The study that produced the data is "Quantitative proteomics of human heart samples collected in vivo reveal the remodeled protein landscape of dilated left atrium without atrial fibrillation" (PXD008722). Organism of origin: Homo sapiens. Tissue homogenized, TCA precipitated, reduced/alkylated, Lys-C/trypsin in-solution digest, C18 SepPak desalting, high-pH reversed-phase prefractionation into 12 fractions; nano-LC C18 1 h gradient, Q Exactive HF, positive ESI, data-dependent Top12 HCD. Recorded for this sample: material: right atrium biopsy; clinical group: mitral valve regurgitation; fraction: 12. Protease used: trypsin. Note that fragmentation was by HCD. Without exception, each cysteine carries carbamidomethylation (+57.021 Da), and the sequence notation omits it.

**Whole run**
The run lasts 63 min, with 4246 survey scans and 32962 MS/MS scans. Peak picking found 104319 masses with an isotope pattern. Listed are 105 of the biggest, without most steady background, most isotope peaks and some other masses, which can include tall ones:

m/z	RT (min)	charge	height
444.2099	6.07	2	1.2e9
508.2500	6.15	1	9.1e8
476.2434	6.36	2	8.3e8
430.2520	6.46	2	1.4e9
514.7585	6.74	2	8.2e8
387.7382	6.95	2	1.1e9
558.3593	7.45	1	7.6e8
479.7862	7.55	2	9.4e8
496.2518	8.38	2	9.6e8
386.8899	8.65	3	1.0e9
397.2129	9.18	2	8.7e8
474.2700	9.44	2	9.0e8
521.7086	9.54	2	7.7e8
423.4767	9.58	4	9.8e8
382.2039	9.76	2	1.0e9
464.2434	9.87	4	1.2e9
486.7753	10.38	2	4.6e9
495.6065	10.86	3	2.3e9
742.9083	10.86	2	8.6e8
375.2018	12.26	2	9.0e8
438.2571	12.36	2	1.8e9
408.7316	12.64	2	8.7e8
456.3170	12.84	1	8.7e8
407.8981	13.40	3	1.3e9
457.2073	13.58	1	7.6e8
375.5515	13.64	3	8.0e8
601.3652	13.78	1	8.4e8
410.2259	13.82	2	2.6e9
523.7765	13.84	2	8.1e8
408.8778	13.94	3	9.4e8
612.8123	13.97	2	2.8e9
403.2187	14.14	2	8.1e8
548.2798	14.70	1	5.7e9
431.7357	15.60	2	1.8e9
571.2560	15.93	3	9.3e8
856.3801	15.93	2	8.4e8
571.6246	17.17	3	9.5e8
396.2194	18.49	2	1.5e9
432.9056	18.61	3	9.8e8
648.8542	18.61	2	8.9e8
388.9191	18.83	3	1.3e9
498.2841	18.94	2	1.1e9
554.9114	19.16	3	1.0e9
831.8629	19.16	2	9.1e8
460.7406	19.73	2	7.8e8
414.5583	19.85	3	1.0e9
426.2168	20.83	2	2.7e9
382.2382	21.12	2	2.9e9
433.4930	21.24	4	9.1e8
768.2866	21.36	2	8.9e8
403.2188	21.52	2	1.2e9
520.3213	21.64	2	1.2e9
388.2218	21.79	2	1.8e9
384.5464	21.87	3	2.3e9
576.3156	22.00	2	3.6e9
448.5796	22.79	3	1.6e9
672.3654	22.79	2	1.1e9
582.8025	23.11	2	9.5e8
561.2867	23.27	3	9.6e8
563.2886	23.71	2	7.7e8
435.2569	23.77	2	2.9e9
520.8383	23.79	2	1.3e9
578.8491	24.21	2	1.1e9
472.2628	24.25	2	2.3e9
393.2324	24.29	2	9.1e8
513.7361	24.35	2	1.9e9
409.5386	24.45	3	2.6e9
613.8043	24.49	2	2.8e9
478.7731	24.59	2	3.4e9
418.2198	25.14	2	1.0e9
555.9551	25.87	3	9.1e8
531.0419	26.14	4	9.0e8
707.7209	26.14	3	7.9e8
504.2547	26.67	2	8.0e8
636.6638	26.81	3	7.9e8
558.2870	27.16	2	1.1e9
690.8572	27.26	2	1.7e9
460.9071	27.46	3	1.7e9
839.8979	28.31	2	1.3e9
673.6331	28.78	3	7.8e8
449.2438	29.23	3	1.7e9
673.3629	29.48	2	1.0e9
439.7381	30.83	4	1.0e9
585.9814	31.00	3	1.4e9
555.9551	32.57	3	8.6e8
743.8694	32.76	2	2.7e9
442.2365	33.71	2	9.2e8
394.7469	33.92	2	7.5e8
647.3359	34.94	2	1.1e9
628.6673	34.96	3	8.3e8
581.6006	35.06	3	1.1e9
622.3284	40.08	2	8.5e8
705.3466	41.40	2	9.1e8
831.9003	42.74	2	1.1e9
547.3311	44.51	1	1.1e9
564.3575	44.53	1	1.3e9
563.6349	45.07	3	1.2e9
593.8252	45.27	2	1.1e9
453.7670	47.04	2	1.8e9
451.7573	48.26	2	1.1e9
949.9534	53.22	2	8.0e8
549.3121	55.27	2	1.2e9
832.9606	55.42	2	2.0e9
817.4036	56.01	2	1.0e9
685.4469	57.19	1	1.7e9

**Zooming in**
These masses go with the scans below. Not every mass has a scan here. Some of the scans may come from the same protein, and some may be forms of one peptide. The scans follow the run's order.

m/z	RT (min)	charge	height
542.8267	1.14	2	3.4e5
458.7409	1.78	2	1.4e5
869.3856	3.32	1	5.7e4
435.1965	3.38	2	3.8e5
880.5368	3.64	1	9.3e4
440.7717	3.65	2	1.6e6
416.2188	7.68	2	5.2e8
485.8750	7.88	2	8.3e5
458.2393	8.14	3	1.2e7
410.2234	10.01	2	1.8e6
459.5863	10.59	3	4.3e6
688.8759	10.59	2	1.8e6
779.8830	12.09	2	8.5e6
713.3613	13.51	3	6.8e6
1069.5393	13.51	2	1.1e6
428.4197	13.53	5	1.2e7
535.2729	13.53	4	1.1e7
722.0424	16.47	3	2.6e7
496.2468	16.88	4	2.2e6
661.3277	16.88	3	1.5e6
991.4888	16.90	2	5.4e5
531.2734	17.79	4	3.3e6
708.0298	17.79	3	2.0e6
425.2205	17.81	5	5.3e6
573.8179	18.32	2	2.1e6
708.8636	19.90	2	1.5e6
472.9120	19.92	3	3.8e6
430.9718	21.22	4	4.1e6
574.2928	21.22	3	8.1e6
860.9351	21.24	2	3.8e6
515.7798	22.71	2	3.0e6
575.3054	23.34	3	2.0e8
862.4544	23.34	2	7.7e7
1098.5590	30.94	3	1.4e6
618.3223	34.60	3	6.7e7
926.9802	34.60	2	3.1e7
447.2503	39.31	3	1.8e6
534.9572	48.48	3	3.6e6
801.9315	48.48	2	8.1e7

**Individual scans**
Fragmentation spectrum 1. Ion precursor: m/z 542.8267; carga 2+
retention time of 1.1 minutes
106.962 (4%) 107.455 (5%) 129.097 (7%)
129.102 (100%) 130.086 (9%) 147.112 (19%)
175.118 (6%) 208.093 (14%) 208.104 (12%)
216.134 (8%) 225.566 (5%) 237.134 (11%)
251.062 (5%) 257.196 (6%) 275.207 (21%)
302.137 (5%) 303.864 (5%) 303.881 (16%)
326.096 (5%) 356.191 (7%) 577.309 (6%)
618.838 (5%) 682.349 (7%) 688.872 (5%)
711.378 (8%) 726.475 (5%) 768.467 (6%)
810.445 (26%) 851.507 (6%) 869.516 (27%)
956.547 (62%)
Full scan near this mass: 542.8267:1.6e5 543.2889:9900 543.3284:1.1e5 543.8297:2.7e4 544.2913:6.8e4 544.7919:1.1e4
Peptide candidates:
1) KSTGSIHVKK (almost certain)
Source protein: Isoform 6 of PDZ and LIM domain protein 5 (PDLIM5, Q96HC4-6)
Peaks accounted for: y1-H2O = 129.102 | y9 = 956.547 | y8 = 869.516 | b8 = 810.445 | y2 = 275.207 | y1 = 147.112 | int(HV) = 237.134 | y1-NH3 = 130.086 | b7 = 711.378 | b2 = 216.134 | b7++ = 356.191 | y2-H2O = 257.196 | y7 = 768.467 | y8-H2O = 851.507

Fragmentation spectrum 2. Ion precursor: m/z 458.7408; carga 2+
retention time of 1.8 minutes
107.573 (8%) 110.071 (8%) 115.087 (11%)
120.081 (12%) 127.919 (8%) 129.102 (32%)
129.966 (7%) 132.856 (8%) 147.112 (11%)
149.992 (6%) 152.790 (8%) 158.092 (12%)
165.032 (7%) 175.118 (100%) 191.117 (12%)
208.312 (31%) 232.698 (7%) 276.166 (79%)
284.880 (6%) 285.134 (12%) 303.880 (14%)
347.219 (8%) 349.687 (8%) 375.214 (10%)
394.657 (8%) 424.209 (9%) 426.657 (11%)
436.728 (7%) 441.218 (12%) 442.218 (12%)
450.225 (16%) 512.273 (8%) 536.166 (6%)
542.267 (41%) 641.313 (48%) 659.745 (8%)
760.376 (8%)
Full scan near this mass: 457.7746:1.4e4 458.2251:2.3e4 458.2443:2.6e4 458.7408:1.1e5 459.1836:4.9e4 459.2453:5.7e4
Peptide candidates:
1) AFRHETR (more likely than not)
Source protein: ATP-binding cassette sub-family C member 9 (ABCC9, O60706), if the peptide is right
Peaks accounted for: y1 = 175.118 | y2 = 276.166 | b5 = 641.313 | y4 = 542.267 | precursor-NH3++ = 450.225 | Imm-F = 120.081 | a2 = 191.117 | y1-NH3 = 158.092 | b3 = 375.214 | Imm-H = 110.071 | a3 = 347.219 | b4 = 512.273 | y5++ = 349.687

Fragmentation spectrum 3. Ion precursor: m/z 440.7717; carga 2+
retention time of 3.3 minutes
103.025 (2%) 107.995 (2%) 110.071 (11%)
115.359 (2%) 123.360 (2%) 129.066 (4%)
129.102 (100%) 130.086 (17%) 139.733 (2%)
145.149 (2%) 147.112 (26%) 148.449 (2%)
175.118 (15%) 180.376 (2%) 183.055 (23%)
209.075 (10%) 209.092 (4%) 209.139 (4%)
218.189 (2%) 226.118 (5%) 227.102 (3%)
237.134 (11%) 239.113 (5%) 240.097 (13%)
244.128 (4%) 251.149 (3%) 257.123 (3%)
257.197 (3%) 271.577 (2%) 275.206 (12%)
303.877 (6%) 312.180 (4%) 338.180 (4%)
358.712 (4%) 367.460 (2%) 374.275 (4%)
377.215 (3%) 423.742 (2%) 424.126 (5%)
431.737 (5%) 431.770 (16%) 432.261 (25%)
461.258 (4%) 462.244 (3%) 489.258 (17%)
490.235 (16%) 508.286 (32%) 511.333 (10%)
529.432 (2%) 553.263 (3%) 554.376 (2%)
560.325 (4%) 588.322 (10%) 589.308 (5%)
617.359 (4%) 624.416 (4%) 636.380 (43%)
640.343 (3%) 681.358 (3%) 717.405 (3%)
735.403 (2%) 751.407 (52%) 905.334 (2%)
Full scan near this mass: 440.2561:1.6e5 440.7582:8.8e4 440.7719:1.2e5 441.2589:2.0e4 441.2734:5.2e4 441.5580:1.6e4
Peptide candidates:
1) QQIHVKK (highly likely)
Source protein: Caveolae-associated protein 4 (CAVIN4, Q5BKX8)
Peaks accounted for: y1-H2O = 129.102 | y1 = 147.112 | precursor-NH3++ = 432.261 | b4-H2O = 489.258 | y1-NH3 = 130.086 | b4-NH3 = 490.235 | b2-NH3 = 240.097 | y2 = 275.206 | Imm-H = 110.071 | y4 = 511.333 | b5-H2O = 588.322 | b2-H2O = 239.113 | b5-NH3 = 589.308 | y5 = 624.416 | b6-H2O++ = 358.712 | y3 = 374.275 | b2 = 257.123 | b6-NH3 = 717.405 | y2-H2O = 257.197

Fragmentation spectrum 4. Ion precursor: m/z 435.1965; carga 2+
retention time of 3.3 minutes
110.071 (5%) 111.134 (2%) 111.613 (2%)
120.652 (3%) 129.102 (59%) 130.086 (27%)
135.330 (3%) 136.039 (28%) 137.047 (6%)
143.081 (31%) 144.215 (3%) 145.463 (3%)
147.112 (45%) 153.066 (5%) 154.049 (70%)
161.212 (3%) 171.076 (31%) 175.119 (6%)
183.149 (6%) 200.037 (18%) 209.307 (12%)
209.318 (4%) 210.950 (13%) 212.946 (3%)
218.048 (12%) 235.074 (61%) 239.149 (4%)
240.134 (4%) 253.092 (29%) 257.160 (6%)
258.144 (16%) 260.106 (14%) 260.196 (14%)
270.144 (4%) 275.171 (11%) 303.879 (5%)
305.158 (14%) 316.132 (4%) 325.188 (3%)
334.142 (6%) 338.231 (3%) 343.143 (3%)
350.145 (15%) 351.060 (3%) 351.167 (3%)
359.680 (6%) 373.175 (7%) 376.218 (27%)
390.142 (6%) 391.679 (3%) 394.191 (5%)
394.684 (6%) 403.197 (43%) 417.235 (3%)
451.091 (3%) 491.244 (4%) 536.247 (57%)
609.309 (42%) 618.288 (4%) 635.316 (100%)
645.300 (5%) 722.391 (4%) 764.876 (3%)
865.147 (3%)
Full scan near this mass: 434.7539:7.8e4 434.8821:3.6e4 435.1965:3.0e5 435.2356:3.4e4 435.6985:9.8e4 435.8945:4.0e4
Peptide candidates:
1) SM[Oxidation]VCTQK (almost certain)
Source protein: DNA repair protein RAD50 (RAD50, Q92878)
Peaks accounted for: y5 = 635.316 | b2 = 235.074 | y1-H2O = 129.102 | y4 = 536.247 | y1 = 147.112 | precursor-CH4SO++ = 403.197 | b2-CH4SO = 171.076 | y1-NH3 = 130.086 | y3 = 376.218 | y2-NH3 = 258.144 | y2 = 275.171 | y6-CH4SO++ = 359.680 | b3 = 334.142 | int(CTQ) = 390.142 | y2-H2O = 257.160 | y5-NH3 = 618.288 | b3-CH4SO = 270.144 | b3-H2O = 316.132 | y6++ = 391.679

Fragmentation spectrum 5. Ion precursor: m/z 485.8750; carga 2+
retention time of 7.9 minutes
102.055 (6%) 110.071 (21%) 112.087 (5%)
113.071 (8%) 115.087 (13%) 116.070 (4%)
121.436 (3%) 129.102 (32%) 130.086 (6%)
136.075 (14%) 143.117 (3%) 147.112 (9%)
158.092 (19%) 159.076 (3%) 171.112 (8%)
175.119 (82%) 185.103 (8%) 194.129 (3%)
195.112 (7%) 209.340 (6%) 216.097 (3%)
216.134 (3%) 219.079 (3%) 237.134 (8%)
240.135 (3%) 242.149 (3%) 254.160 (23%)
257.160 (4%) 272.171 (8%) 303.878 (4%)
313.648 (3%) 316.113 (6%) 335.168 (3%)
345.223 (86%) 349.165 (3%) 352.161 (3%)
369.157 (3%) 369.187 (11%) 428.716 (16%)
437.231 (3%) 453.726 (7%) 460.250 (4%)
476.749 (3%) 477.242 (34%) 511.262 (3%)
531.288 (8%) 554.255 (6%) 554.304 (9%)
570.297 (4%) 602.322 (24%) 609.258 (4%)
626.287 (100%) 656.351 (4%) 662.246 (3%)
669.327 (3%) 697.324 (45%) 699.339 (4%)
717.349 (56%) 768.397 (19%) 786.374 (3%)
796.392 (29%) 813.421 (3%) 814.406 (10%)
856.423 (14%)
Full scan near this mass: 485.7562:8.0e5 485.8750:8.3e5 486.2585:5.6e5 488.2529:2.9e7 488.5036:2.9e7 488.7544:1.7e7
Peptide candidates: no peptide assigned

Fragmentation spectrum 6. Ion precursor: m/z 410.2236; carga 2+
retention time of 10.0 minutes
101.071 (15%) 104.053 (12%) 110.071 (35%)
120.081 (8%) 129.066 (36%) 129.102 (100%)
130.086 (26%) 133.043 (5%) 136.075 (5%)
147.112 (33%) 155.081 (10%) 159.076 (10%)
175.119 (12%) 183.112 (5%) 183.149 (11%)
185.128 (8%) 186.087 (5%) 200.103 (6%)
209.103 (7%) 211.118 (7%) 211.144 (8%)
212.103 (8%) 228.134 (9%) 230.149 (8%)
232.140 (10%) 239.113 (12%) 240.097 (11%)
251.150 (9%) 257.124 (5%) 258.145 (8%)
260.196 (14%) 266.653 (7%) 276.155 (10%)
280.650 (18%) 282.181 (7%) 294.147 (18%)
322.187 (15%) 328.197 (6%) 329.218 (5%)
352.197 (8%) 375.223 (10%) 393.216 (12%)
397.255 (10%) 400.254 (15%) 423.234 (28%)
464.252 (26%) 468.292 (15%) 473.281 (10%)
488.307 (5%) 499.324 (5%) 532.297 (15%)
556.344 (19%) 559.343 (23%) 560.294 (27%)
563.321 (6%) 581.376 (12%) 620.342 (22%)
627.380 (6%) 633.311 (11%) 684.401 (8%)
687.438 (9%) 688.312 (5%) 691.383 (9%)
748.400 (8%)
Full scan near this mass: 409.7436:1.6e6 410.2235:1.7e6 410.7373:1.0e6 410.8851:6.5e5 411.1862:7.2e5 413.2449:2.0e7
Peptide candidates:
1) AGAGVAVM[Oxidation]K (almost certain)
Source protein: Enoyl-CoA delta isomerase 1, mitochondrial (ECI1, P42126)
Peaks accounted for: y1-H2O = 129.102 | b2 = 129.066 | y1 = 147.112 | y4 = 464.252 | y1-NH3 = 130.086 | y6 = 620.342 | y6-CH4SO = 556.344 | y2 = 294.147 | a2 = 101.071 | y4-CH4SO = 400.254 | b4-H2O = 239.113 | Imm-M = 104.053 | y3 = 393.216 | int(AGV) = 228.134 | y7 = 691.383 | y8 = 748.400 | y2-CH4SO = 230.149 | y8-CH4SO = 684.401 | y5 = 563.321 | y7-CH4SO = 627.380 | b3 = 200.103 | b4 = 257.124 | y3-CH4SO = 329.218 | int(GAG) = 186.087 | y5-CH4SO = 499.324

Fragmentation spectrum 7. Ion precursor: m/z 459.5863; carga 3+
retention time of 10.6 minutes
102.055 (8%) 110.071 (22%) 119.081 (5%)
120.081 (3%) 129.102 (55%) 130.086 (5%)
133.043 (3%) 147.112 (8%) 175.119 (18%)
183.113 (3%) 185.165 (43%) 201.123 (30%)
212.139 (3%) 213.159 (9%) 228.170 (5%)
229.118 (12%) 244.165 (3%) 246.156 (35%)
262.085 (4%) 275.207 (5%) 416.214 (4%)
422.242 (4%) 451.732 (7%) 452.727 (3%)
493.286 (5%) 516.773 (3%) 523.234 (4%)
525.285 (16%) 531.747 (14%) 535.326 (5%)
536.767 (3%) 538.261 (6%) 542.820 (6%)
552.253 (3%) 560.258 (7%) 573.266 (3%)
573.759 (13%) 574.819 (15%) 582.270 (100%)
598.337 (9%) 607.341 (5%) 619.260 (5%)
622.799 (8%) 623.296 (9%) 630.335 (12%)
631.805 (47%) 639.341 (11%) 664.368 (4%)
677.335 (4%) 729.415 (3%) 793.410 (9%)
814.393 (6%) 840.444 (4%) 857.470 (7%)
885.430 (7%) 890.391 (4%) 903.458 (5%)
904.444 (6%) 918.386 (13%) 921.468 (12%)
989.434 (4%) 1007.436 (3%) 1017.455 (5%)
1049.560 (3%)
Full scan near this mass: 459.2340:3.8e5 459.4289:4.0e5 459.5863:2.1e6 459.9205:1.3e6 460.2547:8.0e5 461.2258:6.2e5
Peptide candidates:
1) VEVKQEEIM[Oxidation]KK (almost certain)
Source protein: Caveolae-associated protein 4 (CAVIN4, Q5BKX8)
Peaks accounted for: y1-H2O = 129.102 | a2 = 201.123 | y8++ = 525.285 | y9++ = 574.819 | y7 = 921.468 | y10-H2O++ = 630.335 | b2 = 229.118 | y10++ = 639.341 | y6 = 793.410 | y1 = 147.112 | Imm-E = 102.055 | y7-CH4SO = 857.470 | y7-NH3 = 904.444 | y9-CH4SO++ = 542.820 | y8-CH4SO++ = 493.286 | y7-H2O = 903.458 | y4 = 535.326 | y10-CH4SO++ = 607.341 | y1-NH3 = 130.086 | y2 = 275.207 | y3 = 422.242 | y5 = 664.368 | y6-CH4SO = 729.415 | y8-NH3++ = 516.773 | y8 = 1049.560 | y7-NH3++ = 452.727

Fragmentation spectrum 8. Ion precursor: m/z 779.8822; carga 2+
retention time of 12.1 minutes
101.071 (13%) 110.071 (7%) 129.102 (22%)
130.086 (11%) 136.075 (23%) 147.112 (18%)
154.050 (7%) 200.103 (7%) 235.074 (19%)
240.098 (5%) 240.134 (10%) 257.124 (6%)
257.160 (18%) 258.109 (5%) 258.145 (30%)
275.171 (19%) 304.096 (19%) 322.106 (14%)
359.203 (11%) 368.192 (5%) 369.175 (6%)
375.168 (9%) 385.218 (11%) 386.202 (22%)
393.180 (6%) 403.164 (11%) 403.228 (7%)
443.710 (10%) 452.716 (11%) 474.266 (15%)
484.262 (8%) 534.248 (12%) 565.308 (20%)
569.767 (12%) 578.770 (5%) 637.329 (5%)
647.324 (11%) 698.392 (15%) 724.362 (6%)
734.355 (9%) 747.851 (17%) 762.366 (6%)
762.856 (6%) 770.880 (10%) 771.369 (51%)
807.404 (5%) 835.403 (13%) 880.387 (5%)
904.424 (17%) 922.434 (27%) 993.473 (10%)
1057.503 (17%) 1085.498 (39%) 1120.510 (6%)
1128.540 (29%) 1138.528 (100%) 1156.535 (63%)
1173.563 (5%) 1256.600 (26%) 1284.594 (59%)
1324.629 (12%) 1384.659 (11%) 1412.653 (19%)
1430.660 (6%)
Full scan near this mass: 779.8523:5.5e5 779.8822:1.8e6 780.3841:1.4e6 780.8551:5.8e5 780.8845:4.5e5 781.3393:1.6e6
Peptide candidates:
1) RAAGQYSTSYAQQK (almost certain)
Source protein: Isoform 2 of Dynamin-like GTPase OPA1, mitochondrial (OPA1, O60313-2) (or a close relative)
Peaks accounted for: b11-H2O = 1138.528 | b11 = 1156.535 | b12 = 1284.594 | precursor-NH3++ = 771.369 | b10 = 1085.498 | y2-NH3 = 258.145 | a11 = 1128.540 | b9 = 922.434 | a12 = 1256.600 | Imm-Y = 136.075 | y3-NH3 = 386.202 | y1-H2O = 129.102 | y2 = 275.171 | b13 = 1412.653 | y1 = 147.112 | y2-H2O = 257.160 | a10 = 1057.503 | b9-H2O = 904.424 | y4 = 474.266 | Imm-Q = 101.071 | b8 = 835.403 | b11-H2O++ = 569.767 | b10-H2O++ = 534.248 | a13 = 1384.659 | y1-NH3 = 130.086 | b9-H2O++ = 452.716 | b6 = 647.324 | y3-H2O = 385.218 | precursor-H2O++ = 770.880 | b7 = 734.355 | b5 = 484.262 | y3 = 403.228 | int(AQ) = 200.103 | int(QQ) = 257.124 | y6 = 724.362 | b11++ = 578.770 | y7-H2O = 807.404 | y5 = 637.329

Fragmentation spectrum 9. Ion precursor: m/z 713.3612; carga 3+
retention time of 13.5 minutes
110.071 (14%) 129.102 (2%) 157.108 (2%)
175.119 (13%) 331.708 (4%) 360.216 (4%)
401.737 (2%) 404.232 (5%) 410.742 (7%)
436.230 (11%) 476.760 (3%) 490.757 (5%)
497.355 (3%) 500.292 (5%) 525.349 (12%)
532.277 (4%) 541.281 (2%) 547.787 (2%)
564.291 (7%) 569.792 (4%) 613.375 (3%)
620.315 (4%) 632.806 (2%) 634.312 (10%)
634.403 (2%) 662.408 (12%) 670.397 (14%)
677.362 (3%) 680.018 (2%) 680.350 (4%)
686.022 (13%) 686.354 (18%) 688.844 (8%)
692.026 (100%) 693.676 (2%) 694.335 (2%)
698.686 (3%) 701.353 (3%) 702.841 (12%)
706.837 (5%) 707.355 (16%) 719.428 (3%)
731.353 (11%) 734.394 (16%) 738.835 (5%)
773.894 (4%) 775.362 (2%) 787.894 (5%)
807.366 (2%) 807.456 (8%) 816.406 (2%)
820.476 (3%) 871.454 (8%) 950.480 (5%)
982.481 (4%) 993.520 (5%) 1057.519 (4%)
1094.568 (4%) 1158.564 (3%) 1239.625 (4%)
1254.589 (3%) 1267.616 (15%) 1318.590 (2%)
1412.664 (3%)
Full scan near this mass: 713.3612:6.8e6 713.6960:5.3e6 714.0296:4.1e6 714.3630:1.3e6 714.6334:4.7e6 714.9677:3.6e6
Peptide candidates:
1) RALALHGTCTGEHGIGM[Oxidation]GKR (almost certain)
Source protein: Probable D-lactate dehydrogenase, mitochondrial (LDHD, Q86WU2)
Peaks accounted for: precursor-CH4SO+++ = 692.026 | precursor-H2O+++ = 707.355 | y7 = 734.394 | b12 = 1267.616 | y7-CH4SO = 670.397 | Imm-H = 110.071 | y1 = 175.119 | b13++ = 702.841 | b5 = 525.349 | b6 = 662.408 | b14++ = 731.353 | y8++ = 436.230 | b12++ = 634.312 | y8 = 871.454 | y8-CH4SO = 807.456 | y5 = 564.291 | b8++ = 410.742 | y8-CH4SO++ = 404.232 | y5-CH4SO = 500.292 | b15++ = 787.894 | b9++ = 490.757 | y10-CH4SO = 993.520 | y14++ = 738.835 | y14-CH4SO++ = 706.837 | b7++ = 360.216 | b6++ = 331.708 | b11++ = 569.792 | b19++ = 982.481 | b10-H2O++ = 532.277 | y11-CH4SO = 1094.568 | y10 = 1057.519 | a12 = 1239.625 | y11 = 1158.564 | b8 = 820.476 | y6-CH4SO = 613.375 | b7 = 719.428 | y12-CH4SO = 1254.589 | a5 = 497.355 | y14-CH4SO = 1412.664 | b10++ = 541.281 | b8-H2O++ = 401.737 | y15-CH4SO++ = 775.362 | y12 = 1318.590 | y15++ = 807.366 | y1-H2O = 157.108 | b16++ = 816.406 | b13-NH3++ = 694.335

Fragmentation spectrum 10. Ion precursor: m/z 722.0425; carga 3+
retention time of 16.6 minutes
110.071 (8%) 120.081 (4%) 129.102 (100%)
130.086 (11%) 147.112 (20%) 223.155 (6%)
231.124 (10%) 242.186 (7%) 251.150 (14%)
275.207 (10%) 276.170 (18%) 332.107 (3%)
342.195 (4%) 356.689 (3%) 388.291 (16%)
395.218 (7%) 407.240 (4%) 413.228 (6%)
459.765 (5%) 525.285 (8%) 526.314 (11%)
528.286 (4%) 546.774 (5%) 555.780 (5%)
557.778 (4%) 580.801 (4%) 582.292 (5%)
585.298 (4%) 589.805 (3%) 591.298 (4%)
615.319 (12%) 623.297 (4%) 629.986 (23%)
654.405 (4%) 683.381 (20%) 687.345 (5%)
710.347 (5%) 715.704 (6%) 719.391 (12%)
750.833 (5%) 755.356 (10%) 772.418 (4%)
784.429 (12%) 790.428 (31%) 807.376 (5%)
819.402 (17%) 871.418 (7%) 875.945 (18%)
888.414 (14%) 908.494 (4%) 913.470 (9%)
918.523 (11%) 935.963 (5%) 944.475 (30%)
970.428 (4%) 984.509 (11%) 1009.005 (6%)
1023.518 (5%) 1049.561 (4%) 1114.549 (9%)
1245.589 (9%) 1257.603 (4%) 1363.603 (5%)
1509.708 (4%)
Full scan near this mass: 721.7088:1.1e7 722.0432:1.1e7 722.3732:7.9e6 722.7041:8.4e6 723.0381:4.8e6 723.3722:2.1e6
Peptide candidates: unidentified

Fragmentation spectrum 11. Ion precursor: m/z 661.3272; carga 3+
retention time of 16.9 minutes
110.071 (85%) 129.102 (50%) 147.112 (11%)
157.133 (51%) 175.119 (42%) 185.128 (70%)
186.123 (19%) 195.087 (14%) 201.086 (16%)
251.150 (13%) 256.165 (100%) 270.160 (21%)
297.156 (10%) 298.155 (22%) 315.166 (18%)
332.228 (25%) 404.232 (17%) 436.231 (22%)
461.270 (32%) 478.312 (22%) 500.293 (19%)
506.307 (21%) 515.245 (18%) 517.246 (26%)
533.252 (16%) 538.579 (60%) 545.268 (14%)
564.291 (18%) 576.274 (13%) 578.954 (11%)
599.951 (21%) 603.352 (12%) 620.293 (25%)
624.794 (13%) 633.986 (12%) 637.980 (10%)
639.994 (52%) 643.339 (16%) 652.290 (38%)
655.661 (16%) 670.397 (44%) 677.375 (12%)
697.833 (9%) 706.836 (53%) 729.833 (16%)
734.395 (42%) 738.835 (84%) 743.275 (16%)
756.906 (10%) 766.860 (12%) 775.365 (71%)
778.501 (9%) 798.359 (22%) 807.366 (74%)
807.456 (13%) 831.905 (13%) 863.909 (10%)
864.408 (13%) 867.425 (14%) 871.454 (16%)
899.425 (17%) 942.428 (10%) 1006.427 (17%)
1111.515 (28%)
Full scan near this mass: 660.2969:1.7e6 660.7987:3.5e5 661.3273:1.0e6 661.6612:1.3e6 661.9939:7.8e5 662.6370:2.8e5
Compared with scan 9, this peptide measures about 156.10 Da lighter. Shared peaks include that scan's y1, y5, y7, y8, y8++, y14++ and y15++. Shifted by that mass, divided by the ion's charge: that scan's b6 to 506.307 (b5 here), b12 to 1111.515 (b11 here), b13++ to 624.794 (b12++ here).
Peptide candidates:
1) ALALHGTCTGEHGIGM[Oxidation]GKR (almost certain)
Source protein: Probable D-lactate dehydrogenase, mitochondrial (LDHD, Q86WU2)
Peaks accounted for: b3 = 256.165 | Imm-H = 110.071 | y14++ = 738.835 | y15++ = 807.366 | y15-CH4SO++ = 775.365 | b2 = 185.128 | y14-CH4SO++ = 706.836 | precursor-CH4SO+++ = 639.994 | a2 = 157.133 | y7-CH4SO = 670.397 | y1 = 175.119 | y7 = 734.395 | b11 = 1111.515 | a5 = 478.312 | y15-H2O++ = 798.359 | y8++ = 436.231 | y17+++ = 599.951 | b5 = 506.307 | int(GK) = 186.123 | y5-CH4SO = 500.293 | y5 = 564.291 | y17++ = 899.425 | y8-CH4SO++ = 404.232 | y14-H2O++ = 729.833 | y8 = 871.454 | y17-CH4SO++ = 867.425 | int(HG) = 195.087 | y16++ isotope = 864.408 | int(LH) = 251.150 | y8-CH4SO = 807.456 | b12++ = 624.794 | y16+++ = 576.274 | y16-CH4SO++ = 831.905 | y6 = 677.375 | y16++ = 863.909

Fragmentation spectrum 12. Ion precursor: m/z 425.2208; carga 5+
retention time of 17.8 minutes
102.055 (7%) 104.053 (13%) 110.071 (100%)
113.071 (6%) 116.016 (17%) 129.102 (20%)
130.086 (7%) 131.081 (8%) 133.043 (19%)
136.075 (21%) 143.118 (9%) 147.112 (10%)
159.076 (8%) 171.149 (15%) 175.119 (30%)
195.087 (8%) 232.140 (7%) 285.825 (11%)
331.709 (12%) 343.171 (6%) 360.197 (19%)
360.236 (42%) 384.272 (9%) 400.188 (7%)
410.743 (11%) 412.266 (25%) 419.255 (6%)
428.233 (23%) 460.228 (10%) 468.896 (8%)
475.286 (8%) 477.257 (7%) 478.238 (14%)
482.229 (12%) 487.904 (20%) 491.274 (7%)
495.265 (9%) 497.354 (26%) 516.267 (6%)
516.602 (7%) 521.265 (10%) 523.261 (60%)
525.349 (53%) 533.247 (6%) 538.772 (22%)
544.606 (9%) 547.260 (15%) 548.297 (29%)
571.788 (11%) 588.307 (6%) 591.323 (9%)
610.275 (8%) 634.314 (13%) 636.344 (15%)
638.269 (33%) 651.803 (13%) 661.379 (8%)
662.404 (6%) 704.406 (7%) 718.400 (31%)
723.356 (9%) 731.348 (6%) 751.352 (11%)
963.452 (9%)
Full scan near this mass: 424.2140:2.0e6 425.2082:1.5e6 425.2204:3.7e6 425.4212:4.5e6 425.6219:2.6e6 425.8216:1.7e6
Compared with scan 9, this peptide measures about 15.99 Da lighter. The peaks in common include scan 9's b5, b6, b6++, b8++, b12++, b14++ and y1. Moved by the same mass, divided by the ion's charge: that scan's y5 to 548.297, y7 to 718.400, y8++ to 428.233.
Peptide candidates:
1) RALALHGTCTGEHGIGMGKR (almost certain)
Source protein: Probable D-lactate dehydrogenase, mitochondrial (LDHD, Q86WU2)
Peaks accounted for: Imm-H = 110.071 | b5 = 525.349 | y3 = 360.236 | y7 = 718.400 | y1 = 175.119 | y5 = 548.297 | a5 = 497.354 | b4 = 412.266 | y8++ = 428.233 | b14+++ = 487.904 | Imm-C(cam) = 133.043 | b12++ = 634.314 | y12++ = 651.803 | Imm-M = 104.053 | b6++ = 331.709 | y8+++ = 285.825 | y11++ = 571.788 | b8++ = 410.743 | y10++ = 521.265 | a4 = 384.272 | b16+++ = 544.606 | b13+++ = 468.896 | int(HG) = 195.087 | int(GT-CO) = 131.081 | int(GT) = 159.076 | y6 = 661.379 | Imm-E = 102.055 | y4 = 491.274 | y15+++ = 533.247 | b14++ = 731.348 | b6 = 662.404

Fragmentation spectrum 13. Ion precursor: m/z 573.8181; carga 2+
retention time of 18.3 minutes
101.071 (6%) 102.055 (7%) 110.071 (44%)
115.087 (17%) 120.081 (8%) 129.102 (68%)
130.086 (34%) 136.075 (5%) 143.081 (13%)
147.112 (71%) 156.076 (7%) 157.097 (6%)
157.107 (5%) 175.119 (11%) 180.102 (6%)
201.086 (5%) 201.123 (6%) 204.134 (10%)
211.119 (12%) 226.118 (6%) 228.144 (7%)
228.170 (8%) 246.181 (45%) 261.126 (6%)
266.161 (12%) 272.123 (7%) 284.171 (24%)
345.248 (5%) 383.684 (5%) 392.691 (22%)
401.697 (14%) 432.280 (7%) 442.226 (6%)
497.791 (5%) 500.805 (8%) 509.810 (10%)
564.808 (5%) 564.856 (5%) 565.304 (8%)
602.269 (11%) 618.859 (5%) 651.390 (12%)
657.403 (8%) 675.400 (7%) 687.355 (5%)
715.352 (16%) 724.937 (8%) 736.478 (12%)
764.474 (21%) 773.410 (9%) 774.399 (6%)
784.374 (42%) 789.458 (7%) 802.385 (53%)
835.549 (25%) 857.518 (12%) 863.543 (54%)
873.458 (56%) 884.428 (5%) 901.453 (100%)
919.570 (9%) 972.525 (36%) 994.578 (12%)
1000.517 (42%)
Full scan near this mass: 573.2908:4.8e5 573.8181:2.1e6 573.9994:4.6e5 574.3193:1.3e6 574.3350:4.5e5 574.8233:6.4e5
Peptide candidates:
1) RCPTSLSVVK (almost certain)
Source protein: Caveolae-associated protein 4 (CAVIN4, Q5BKX8)
Peaks accounted for: b8 = 901.453 | y1 = 147.112 | y1-H2O = 129.102 | a8 = 873.458 | b7 = 802.385 | y2 = 246.181 | b7-H2O = 784.374 | b9 = 1000.517 | a9 = 972.525 | y1-NH3 = 130.086 | b7-H2O++ = 392.691 | b6 = 715.352 | b7++ = 401.697 | b5 = 602.269 | precursor-NH3++ = 565.304 | y2-H2O = 228.170 | y4 = 432.280 | b8-H2O++ = 442.226 | int(SL) = 201.123 | a6 = 687.355 | y3 = 345.248 | precursor-H2O++ = 564.808 | b8-NH3 = 884.428

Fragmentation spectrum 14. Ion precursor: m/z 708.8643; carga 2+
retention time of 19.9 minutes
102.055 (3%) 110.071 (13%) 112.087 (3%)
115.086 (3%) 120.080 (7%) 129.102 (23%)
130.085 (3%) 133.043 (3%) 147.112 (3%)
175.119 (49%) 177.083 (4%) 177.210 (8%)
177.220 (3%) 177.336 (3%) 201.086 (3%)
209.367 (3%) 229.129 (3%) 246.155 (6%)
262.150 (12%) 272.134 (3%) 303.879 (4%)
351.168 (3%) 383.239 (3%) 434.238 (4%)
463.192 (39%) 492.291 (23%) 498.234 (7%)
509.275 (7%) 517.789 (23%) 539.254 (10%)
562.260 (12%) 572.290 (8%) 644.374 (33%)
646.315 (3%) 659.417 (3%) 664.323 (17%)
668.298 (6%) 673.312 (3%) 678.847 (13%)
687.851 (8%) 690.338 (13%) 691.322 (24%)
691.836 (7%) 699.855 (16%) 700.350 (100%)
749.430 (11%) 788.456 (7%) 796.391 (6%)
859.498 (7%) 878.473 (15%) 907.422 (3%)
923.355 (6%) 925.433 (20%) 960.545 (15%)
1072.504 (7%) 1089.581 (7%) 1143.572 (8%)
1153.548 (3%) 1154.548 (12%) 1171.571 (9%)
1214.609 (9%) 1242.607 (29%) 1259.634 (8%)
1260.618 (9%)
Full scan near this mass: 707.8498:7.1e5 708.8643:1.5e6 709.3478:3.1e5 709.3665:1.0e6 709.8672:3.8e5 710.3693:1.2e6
Peptide candidates:
1) [Gln->pyro-Glu]-QAAEREKEFVAR (almost certain)
Source protein: Syntaxin-7 (STX7, O15400)
Peaks accounted for: precursor-NH3++ = 700.350 | y1 = 175.119 | b11 = 1242.607 | y8++ = 517.789 | y4 = 492.291 | b8 = 925.433 | precursor-H2O++ = 699.855 | y7 = 878.473 | b10-NH3 = 1154.548 | y6 = 749.430 | b5 = 539.254 | a11 = 1214.609 | b10 = 1171.571 | a10 = 1143.572 | Imm-F = 120.080 | b9 = 1072.504 | y8-NH3++ = 509.275 | b7 = 796.391 | b6 = 668.298 | y2 = 246.155 | y2-NH3 = 229.129 | Imm-E = 102.055 | int(AE) = 201.086 | Imm-R-NH3 = 112.087 | b8-H2O = 907.422

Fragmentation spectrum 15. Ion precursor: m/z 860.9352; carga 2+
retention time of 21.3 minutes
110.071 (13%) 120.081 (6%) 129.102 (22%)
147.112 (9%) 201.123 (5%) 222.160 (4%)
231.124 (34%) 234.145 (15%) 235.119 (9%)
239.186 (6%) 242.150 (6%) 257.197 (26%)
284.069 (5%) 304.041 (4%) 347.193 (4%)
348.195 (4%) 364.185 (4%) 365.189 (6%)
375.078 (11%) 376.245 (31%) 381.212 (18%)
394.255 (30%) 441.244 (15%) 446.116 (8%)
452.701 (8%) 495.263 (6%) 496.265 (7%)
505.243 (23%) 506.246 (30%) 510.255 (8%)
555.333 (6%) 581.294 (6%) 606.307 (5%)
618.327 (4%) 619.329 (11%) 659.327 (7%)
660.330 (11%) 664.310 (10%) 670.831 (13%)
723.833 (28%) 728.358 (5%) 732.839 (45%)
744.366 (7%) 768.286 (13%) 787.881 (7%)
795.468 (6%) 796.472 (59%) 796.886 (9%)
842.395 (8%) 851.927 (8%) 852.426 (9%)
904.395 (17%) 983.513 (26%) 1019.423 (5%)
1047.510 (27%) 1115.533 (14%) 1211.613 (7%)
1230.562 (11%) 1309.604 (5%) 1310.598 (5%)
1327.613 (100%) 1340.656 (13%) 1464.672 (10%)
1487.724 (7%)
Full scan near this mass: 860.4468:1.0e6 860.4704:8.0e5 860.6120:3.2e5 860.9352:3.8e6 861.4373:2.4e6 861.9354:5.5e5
Peptide candidates:
1) KKHPDSSVNFAEFSK (almost certain)
Source protein: High mobility group protein B2 (HMGB2, P26583)
Peaks accounted for: y12 = 1327.613 | y13++ = 732.839 | b3-H2O = 376.245 | y9-NH3++ = 506.246 | b3 = 394.255 | y13-H2O++ = 723.833 | b2 = 257.197 | y1-H2O = 129.102 | y3 = 381.212 | y2 = 234.145 | y10 = 1115.533 | Imm-H = 110.071 | b12++ = 670.831 | b12 = 1340.656 | y11 = 1230.562 | y13 = 1464.672 | y12++ = 664.310 | precursor-NH3++ = 852.426 | int(HP) = 235.119 | y1 = 147.112 | y14++ = 796.886 | y4 = 510.255 | y7 = 842.395 | precursor-H2O++ = 851.927 | b14++ = 787.881 | b13++ = 744.366 | b13 = 1487.724 | b11 = 1211.613 | y5 = 581.294 | Imm-F = 120.081 | b2-H2O = 239.186 | b11++ = 606.307 | y12-NH3 = 1310.598 | y12-H2O = 1309.604 | y6 = 728.358 | y3-NH3 = 364.185

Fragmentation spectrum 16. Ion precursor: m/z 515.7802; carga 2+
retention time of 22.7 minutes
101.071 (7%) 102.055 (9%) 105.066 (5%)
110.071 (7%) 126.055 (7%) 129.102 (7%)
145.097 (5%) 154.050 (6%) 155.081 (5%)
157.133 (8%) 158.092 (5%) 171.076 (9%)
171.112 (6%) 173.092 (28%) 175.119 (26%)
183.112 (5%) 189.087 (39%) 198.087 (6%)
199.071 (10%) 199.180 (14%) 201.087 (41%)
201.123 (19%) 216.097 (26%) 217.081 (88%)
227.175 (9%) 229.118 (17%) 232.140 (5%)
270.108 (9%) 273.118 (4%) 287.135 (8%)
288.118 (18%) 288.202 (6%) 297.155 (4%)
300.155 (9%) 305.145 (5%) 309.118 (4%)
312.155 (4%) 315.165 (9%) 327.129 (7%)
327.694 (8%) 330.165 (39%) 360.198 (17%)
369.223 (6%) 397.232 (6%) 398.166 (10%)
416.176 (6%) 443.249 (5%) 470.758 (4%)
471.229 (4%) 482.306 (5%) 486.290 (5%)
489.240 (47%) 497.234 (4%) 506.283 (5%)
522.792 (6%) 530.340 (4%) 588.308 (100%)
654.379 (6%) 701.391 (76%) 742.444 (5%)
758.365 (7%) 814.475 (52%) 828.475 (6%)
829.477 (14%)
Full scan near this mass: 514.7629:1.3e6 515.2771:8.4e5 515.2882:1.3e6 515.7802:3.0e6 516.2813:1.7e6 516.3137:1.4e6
Peptide candidates:
1) SELLVEQGR (almost certain)
Source protein: DNA repair protein RAD50 (RAD50, Q92878)
Peaks accounted for: y5 = 588.308 | b2 = 217.081 | y6 = 701.391 | y7 = 814.475 | y4 = 489.240 | b3 = 330.165 | a2 = 189.087 | y1 = 175.119 | int(VE-CO) = 201.123 | y3 = 360.198 | int(VE) = 229.118 | int(LL-CO) = 199.180 | b2-H2O = 199.071 | Imm-E = 102.055 | int(LL) = 227.175 | Imm-Q = 101.071 | y2 = 232.140 | b4 = 443.249 | y1-NH3 = 158.092 | b3-H2O = 312.155 | y4-H2O = 471.229

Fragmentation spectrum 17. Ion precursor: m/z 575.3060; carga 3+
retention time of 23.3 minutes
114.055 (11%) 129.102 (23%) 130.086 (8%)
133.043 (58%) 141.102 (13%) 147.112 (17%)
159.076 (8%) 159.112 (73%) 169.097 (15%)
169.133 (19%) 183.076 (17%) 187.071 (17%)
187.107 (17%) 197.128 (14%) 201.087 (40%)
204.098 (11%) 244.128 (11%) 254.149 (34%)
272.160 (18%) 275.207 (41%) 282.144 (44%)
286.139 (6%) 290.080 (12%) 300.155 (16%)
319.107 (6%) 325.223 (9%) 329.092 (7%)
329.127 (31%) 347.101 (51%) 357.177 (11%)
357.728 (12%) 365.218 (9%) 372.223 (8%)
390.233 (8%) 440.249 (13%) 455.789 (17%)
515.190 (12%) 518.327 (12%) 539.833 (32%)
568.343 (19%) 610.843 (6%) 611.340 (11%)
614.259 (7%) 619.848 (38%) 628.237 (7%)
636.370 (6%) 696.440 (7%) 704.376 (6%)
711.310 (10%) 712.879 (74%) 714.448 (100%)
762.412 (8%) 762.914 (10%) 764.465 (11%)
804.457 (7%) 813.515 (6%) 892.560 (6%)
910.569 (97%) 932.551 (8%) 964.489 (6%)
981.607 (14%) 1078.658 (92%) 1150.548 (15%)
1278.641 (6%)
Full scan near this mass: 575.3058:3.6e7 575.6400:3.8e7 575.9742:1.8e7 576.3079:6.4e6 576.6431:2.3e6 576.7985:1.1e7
Peptide candidates:
1) [Acetyl]-ASVGECPAPVPVKDKK (almost certain)
Source protein: ATP synthase F(0) complex subunit f, mitochondrial (ATP5MF, P56134)
Peaks accounted for: y6 = 714.448 | y8 = 910.569 | y10 = 1078.658 | y13++ = 712.879 | Imm-C(cam) = 133.043 | int(GEC) = 347.101 | b3-H2O = 282.144 | y2 = 275.207 | b2 = 201.087 | y11++ = 619.848 | y10++ = 539.833 | int(CPA) = 329.127 | y1-H2O = 129.102 | int(PV-CO) = 169.133 | int(PVKDK) = 568.343 | a3 = 272.160 | b2-H2O = 183.076 | y8++ = 455.789 | y1 = 147.112 | int(GE) = 187.071 | y3-NH3++ = 187.107 | b3 = 300.155 | int(PA) = 169.097 | y9 = 981.607 | int(PV) = 197.128 | int(PA-CO) = 141.102 | int(PVKD) = 440.249 | int(EC) = 290.080 | y4 = 518.327 | y6++ = 357.728 | int(KD) = 244.128 | y11-NH3++ = 611.340 | b1 = 114.055 | b4 = 357.177 | y14++ isotope = 762.914 | int(PVK) = 325.223 | int(PAPV) = 365.218 | y3 = 390.233 | y3-H2O = 372.223 | y14++ = 762.412 | y1-NH3 = 130.086 | int(GE-CO) = 159.076 | int(GEC-H2O) = 329.092 | y6-H2O = 696.440 | b6-H2O = 628.237 | int(VGE) = 286.139 | y7 = 813.515 | y11-H2O++ = 610.843 | int(PVPVKD) = 636.370 | y8-H2O = 892.560

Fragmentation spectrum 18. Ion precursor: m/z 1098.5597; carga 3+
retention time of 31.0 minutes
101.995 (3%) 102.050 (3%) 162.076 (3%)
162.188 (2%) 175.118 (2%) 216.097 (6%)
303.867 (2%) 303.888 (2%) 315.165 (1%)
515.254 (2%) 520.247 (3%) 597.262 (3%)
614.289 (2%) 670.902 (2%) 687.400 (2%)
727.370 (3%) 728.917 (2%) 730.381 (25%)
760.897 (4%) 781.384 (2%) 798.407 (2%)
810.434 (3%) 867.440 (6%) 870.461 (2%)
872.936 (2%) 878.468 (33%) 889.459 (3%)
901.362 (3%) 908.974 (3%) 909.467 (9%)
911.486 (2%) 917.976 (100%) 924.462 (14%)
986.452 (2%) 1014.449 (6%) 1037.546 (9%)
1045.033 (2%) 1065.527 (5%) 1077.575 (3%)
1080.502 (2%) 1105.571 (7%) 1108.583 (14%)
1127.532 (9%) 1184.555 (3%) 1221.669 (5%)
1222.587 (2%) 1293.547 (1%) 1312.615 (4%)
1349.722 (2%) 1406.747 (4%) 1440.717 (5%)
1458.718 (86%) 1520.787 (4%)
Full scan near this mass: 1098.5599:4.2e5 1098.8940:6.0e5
Peptide candidates:
1) GSIGIPGMPGSPGLKGSPGSVGYPGSPGLPGEKGDK picked at isotope +2 (about even)
Source protein: Collagen alpha-1(IV) chain (COL4A1, P02462), if the peptide is right
Peaks accounted for: y15 = 1458.718 | y7 = 730.381 | b10 = 867.440 | y15-H2O = 1440.717 | b16 = 1406.747 | b21-NH3++ = 908.974 | b9 = 810.434 | b15 = 1349.722 | b4 = 315.165

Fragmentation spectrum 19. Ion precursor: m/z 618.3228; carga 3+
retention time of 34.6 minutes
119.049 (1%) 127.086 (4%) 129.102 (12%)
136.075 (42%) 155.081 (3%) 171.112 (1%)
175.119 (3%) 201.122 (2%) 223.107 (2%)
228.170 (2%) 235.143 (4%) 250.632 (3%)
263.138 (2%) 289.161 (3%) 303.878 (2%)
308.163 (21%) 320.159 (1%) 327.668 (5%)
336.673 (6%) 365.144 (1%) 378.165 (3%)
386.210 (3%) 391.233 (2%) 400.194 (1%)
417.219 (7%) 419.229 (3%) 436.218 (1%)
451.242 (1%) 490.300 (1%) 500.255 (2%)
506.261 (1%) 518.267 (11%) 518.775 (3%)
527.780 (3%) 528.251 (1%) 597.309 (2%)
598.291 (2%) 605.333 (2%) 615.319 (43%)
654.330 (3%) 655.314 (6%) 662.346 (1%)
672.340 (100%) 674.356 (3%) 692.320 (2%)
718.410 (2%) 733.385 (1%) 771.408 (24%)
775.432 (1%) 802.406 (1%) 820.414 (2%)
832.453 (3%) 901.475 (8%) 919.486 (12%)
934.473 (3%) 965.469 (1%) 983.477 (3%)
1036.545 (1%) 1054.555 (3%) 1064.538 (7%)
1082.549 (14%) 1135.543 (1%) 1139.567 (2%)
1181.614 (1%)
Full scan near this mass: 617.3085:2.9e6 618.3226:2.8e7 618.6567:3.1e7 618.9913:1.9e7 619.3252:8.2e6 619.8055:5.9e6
Peptide candidates:
1) VKYVDLGGSYVGPTQNR (almost certain)
Source protein: Amine oxidase [flavin-containing] B (MAOB, P27338)
Peaks accounted for: y6 = 672.340 | y5 = 615.319 | Imm-Y = 136.075 | y7 = 771.408 | y5++ = 308.163 | b10 = 1082.549 | b9 = 919.486 | y4 = 518.267 | b9-H2O = 901.475 | y3 = 417.219 | b10-H2O = 1064.538 | y6++ = 336.673 | y6-NH3 = 655.314 | y6-H2O++ = 327.668 | int(YV-CO) = 235.143 | int(GP-CO) = 127.086 | y4-H2O++ = 250.632 | y1 = 175.119 | y2 = 289.161 | y6-H2O = 654.330 | b8 = 832.453 | y8 = 934.473 | int(YVD) = 378.165 | a10 = 1054.555 | y7++ = 386.210 | int(GP) = 155.081 | y5-H2O = 597.309 | b6 = 718.410 | b5 = 605.333 | b2 = 228.170 | b3 = 391.233 | y5-NH3 = 598.291 | int(YV) = 263.138 | y4-H2O = 500.255 | b11 = 1181.614 | int(KYVD) = 506.261 | b7 = 775.432 | b4 = 490.300 | int(YVG) = 320.159 | y3-NH3 = 400.194 | int(LG) = 171.112 | y11 = 1135.543 | int(GGSY) = 365.144 | b9-H2O++ = 451.242

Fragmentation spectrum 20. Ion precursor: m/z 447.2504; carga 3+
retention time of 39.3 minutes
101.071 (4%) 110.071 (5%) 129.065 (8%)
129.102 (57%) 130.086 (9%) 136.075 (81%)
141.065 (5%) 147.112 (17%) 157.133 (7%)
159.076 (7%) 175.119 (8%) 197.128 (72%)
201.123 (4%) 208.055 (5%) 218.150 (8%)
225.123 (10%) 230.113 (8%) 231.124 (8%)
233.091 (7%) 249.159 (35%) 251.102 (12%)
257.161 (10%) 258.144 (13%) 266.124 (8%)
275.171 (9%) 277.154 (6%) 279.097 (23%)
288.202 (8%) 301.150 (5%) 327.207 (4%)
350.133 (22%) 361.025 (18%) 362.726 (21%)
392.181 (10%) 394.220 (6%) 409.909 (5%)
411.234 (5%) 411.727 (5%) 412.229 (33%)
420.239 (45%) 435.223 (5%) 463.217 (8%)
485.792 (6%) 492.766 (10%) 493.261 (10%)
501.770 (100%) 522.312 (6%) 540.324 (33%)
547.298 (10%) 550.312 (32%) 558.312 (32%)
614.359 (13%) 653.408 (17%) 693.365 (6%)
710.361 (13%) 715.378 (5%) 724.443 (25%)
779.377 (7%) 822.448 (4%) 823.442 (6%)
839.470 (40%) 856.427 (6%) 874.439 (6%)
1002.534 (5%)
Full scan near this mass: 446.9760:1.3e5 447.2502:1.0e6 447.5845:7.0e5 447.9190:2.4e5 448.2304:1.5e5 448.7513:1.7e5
Peptide candidates:
1) [Gln->pyro-Glu]-QLLYDAIKHQK (almost certain)
Source protein: UDP-glucose:glycoprotein glucosyltransferase 1 (UGGT1, Q9NYU2)
Peaks accounted for: y8++ = 501.770 | Imm-Y = 136.075 | a2 = 197.128 | y1-H2O = 129.102 | y7++ = 420.239 | y7 = 839.470 | int(LY-CO) = 249.159 | y3 = 412.229 | y4 = 540.324 | y9++ = 558.312 | y6 = 724.443 | int(YD) = 279.097 | int(YDA) = 350.133 | y6++ = 362.726 | y1 = 147.112 | y5 = 653.408 | y2-NH3 = 258.144 | int(YD-CO) = 251.102 | int(LYD) = 392.181 | y8-H2O++ = 492.766 | b2 = 225.123 | y8-NH3++ = 493.261 | y2-H2O = 257.161 | y2 = 275.171 | y1-NH3 = 130.086 | int(HQ) = 266.124 | int(LYDA) = 463.217 | int(LY) = 277.154 | y3-H2O = 394.220 | y4-H2O = 522.312 | y7-H2O++ = 411.234 | y7-NH3++ = 411.727 | y8 = 1002.534 | Imm-H = 110.071 | Imm-Q = 101.071 | y5++ = 327.207 | y7-NH3 = 822.448

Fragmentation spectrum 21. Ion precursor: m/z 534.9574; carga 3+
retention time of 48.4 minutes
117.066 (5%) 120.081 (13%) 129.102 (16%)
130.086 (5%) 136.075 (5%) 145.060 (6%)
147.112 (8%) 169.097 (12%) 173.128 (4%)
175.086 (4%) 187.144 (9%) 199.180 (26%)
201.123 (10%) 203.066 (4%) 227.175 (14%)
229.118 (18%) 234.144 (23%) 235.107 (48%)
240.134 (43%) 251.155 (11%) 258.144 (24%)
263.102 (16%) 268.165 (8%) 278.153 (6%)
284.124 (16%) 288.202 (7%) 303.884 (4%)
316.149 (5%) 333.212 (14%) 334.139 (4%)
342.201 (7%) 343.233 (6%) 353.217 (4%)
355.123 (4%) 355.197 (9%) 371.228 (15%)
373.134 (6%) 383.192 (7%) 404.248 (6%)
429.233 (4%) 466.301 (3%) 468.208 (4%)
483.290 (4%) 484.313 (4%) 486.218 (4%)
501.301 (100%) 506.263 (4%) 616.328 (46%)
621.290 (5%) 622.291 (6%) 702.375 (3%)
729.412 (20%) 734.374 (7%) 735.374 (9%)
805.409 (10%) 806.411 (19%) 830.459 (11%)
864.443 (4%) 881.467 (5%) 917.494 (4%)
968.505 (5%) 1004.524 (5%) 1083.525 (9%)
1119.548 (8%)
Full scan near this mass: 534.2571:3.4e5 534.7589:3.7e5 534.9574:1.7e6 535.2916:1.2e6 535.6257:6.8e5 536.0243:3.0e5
Peptide candidates:
1) GSLLIDSSTIDPAVSK (almost certain)
Source protein: 3-hydroxyisobutyrate dehydrogenase, mitochondrial (HIBADH, P31937)
Peaks accounted for: y5 = 501.301 | y6 = 616.328 | b3-H2O = 240.134 | int(LL-CO) = 199.180 | b3 = 258.144 | y2 = 234.144 | y7 = 729.412 | int(ID) = 229.118 | int(DPA) = 284.124 | y1-H2O = 129.102 | b4 = 371.228 | int(LL) = 227.175 | y3 = 333.212 | int(PA) = 169.097 | y5++ = 251.155 | y8 = 830.459 | int(SL) = 201.123 | int(PAVS) = 355.197 | int(PAV) = 268.165 | y1 = 147.112 | y11 = 1119.548 | int(DPAV) = 383.192 | int(LID) = 342.201 | a4 = 343.233 | y4 = 404.248 | b2 = 145.060 | int(IDS) = 316.149 | a2 = 117.066 | y1-NH3 = 130.086 | y10 = 1004.524 | b5 = 484.313 | y9 = 917.494 | int(DS) = 203.066 | y5-H2O = 483.290 | int(SL-CO) = 173.128 | b4-H2O = 353.217 | int(LIDS) = 429.233 | b5-H2O = 466.301
Probable second peptide in the scan: DFALDVEMK (2+), giving b2 = 263.102 | y2 = 278.153 | b3 = 334.139 | y4 = 506.263 | y5 = 621.290 | y6 = 734.374 | y7 = 805.409

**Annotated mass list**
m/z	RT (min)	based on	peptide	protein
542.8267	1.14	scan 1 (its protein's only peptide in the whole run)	KSTGSIHVKK	PDLIM5 (rests on one peptide)
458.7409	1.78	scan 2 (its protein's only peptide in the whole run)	AFRHETR (uncertain)	ABCC9, if the peptide is right (rests on one peptide)
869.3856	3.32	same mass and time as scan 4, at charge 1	SM[Oxidation]VCTQK	RAD50
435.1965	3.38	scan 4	SM[Oxidation]VCTQK	RAD50
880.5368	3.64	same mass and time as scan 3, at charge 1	QQIHVKK	CAVIN4
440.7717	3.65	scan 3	QQIHVKK	CAVIN4
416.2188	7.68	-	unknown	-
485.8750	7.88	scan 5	unknown	-
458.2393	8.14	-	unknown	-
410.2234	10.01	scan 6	AGAGVAVM[Oxidation]K	ECI1
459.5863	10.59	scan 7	VEVKQEEIM[Oxidation]KK	CAVIN4
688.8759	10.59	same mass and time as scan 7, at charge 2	VEVKQEEIM[Oxidation]KK	CAVIN4
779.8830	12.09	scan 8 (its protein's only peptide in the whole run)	RAAGQYSTSYAQQK	OPA1 (or a close relative) (rests on one peptide)
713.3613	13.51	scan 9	RALALHGTCTGEHGIGM[Oxidation]GKR	LDHD
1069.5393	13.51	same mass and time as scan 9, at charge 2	RALALHGTCTGEHGIGM[Oxidation]GKR	LDHD
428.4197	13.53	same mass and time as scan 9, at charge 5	RALALHGTCTGEHGIGM[Oxidation]GKR	LDHD
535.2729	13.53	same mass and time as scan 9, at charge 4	RALALHGTCTGEHGIGM[Oxidation]GKR	LDHD
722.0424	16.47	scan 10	unknown	-
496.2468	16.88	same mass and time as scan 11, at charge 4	ALALHGTCTGEHGIGM[Oxidation]GKR	LDHD
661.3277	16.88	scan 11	ALALHGTCTGEHGIGM[Oxidation]GKR	LDHD
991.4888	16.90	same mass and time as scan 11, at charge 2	ALALHGTCTGEHGIGM[Oxidation]GKR	LDHD
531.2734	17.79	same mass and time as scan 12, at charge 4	RALALHGTCTGEHGIGMGKR	LDHD
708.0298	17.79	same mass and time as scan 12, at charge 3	RALALHGTCTGEHGIGMGKR	LDHD
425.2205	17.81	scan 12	RALALHGTCTGEHGIGMGKR	LDHD
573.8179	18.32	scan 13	RCPTSLSVVK	CAVIN4
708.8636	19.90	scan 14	[Gln->pyro-Glu]-QAAEREKEFVAR	STX7
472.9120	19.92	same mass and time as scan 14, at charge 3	[Gln->pyro-Glu]-QAAEREKEFVAR	STX7
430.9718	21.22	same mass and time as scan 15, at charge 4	KKHPDSSVNFAEFSK	HMGB2
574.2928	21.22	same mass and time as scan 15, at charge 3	KKHPDSSVNFAEFSK	HMGB2
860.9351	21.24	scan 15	KKHPDSSVNFAEFSK	HMGB2
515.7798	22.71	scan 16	SELLVEQGR	RAD50
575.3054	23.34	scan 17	[Acetyl]-ASVGECPAPVPVKDKK	ATP5MF
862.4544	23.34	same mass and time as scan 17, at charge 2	[Acetyl]-ASVGECPAPVPVKDKK	ATP5MF
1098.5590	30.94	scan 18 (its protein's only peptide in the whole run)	GSIGIPGMPGSPGLKGSPGSVGYPGSPGLPGEKGDK picked at isotope +2 (uncertain)	COL4A1, if the peptide is right (rests on one peptide)
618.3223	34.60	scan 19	VKYVDLGGSYVGPTQNR	MAOB
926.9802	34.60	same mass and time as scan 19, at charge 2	VKYVDLGGSYVGPTQNR	MAOB
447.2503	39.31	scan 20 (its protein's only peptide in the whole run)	[Gln->pyro-Glu]-QLLYDAIKHQK	UGGT1 (rests on one peptide)
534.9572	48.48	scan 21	GSLLIDSSTIDPAVSK	HIBADH
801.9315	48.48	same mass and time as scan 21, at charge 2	GSLLIDSSTIDPAVSK	HIBADH

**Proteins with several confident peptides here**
- Scans 3, 7 and 13: 3 peptides of Caveolae-associated protein 4 (CAVIN4, Q5BKX8). These scans cover residues 110-127 and 140-149 of its 364 residues.
- Scans 4 and 16: 2 peptides of DNA repair protein RAD50 (RAD50, Q92878). These scans cover residues 99-105 and 344-352 of its 1312 residues.
- Scans 9, 11 and 12: 2 peptides of Probable D-lactate dehydrogenase, mitochondrial (LDHD, Q86WU2). These scans cover residues 454-473 of its 507 residues.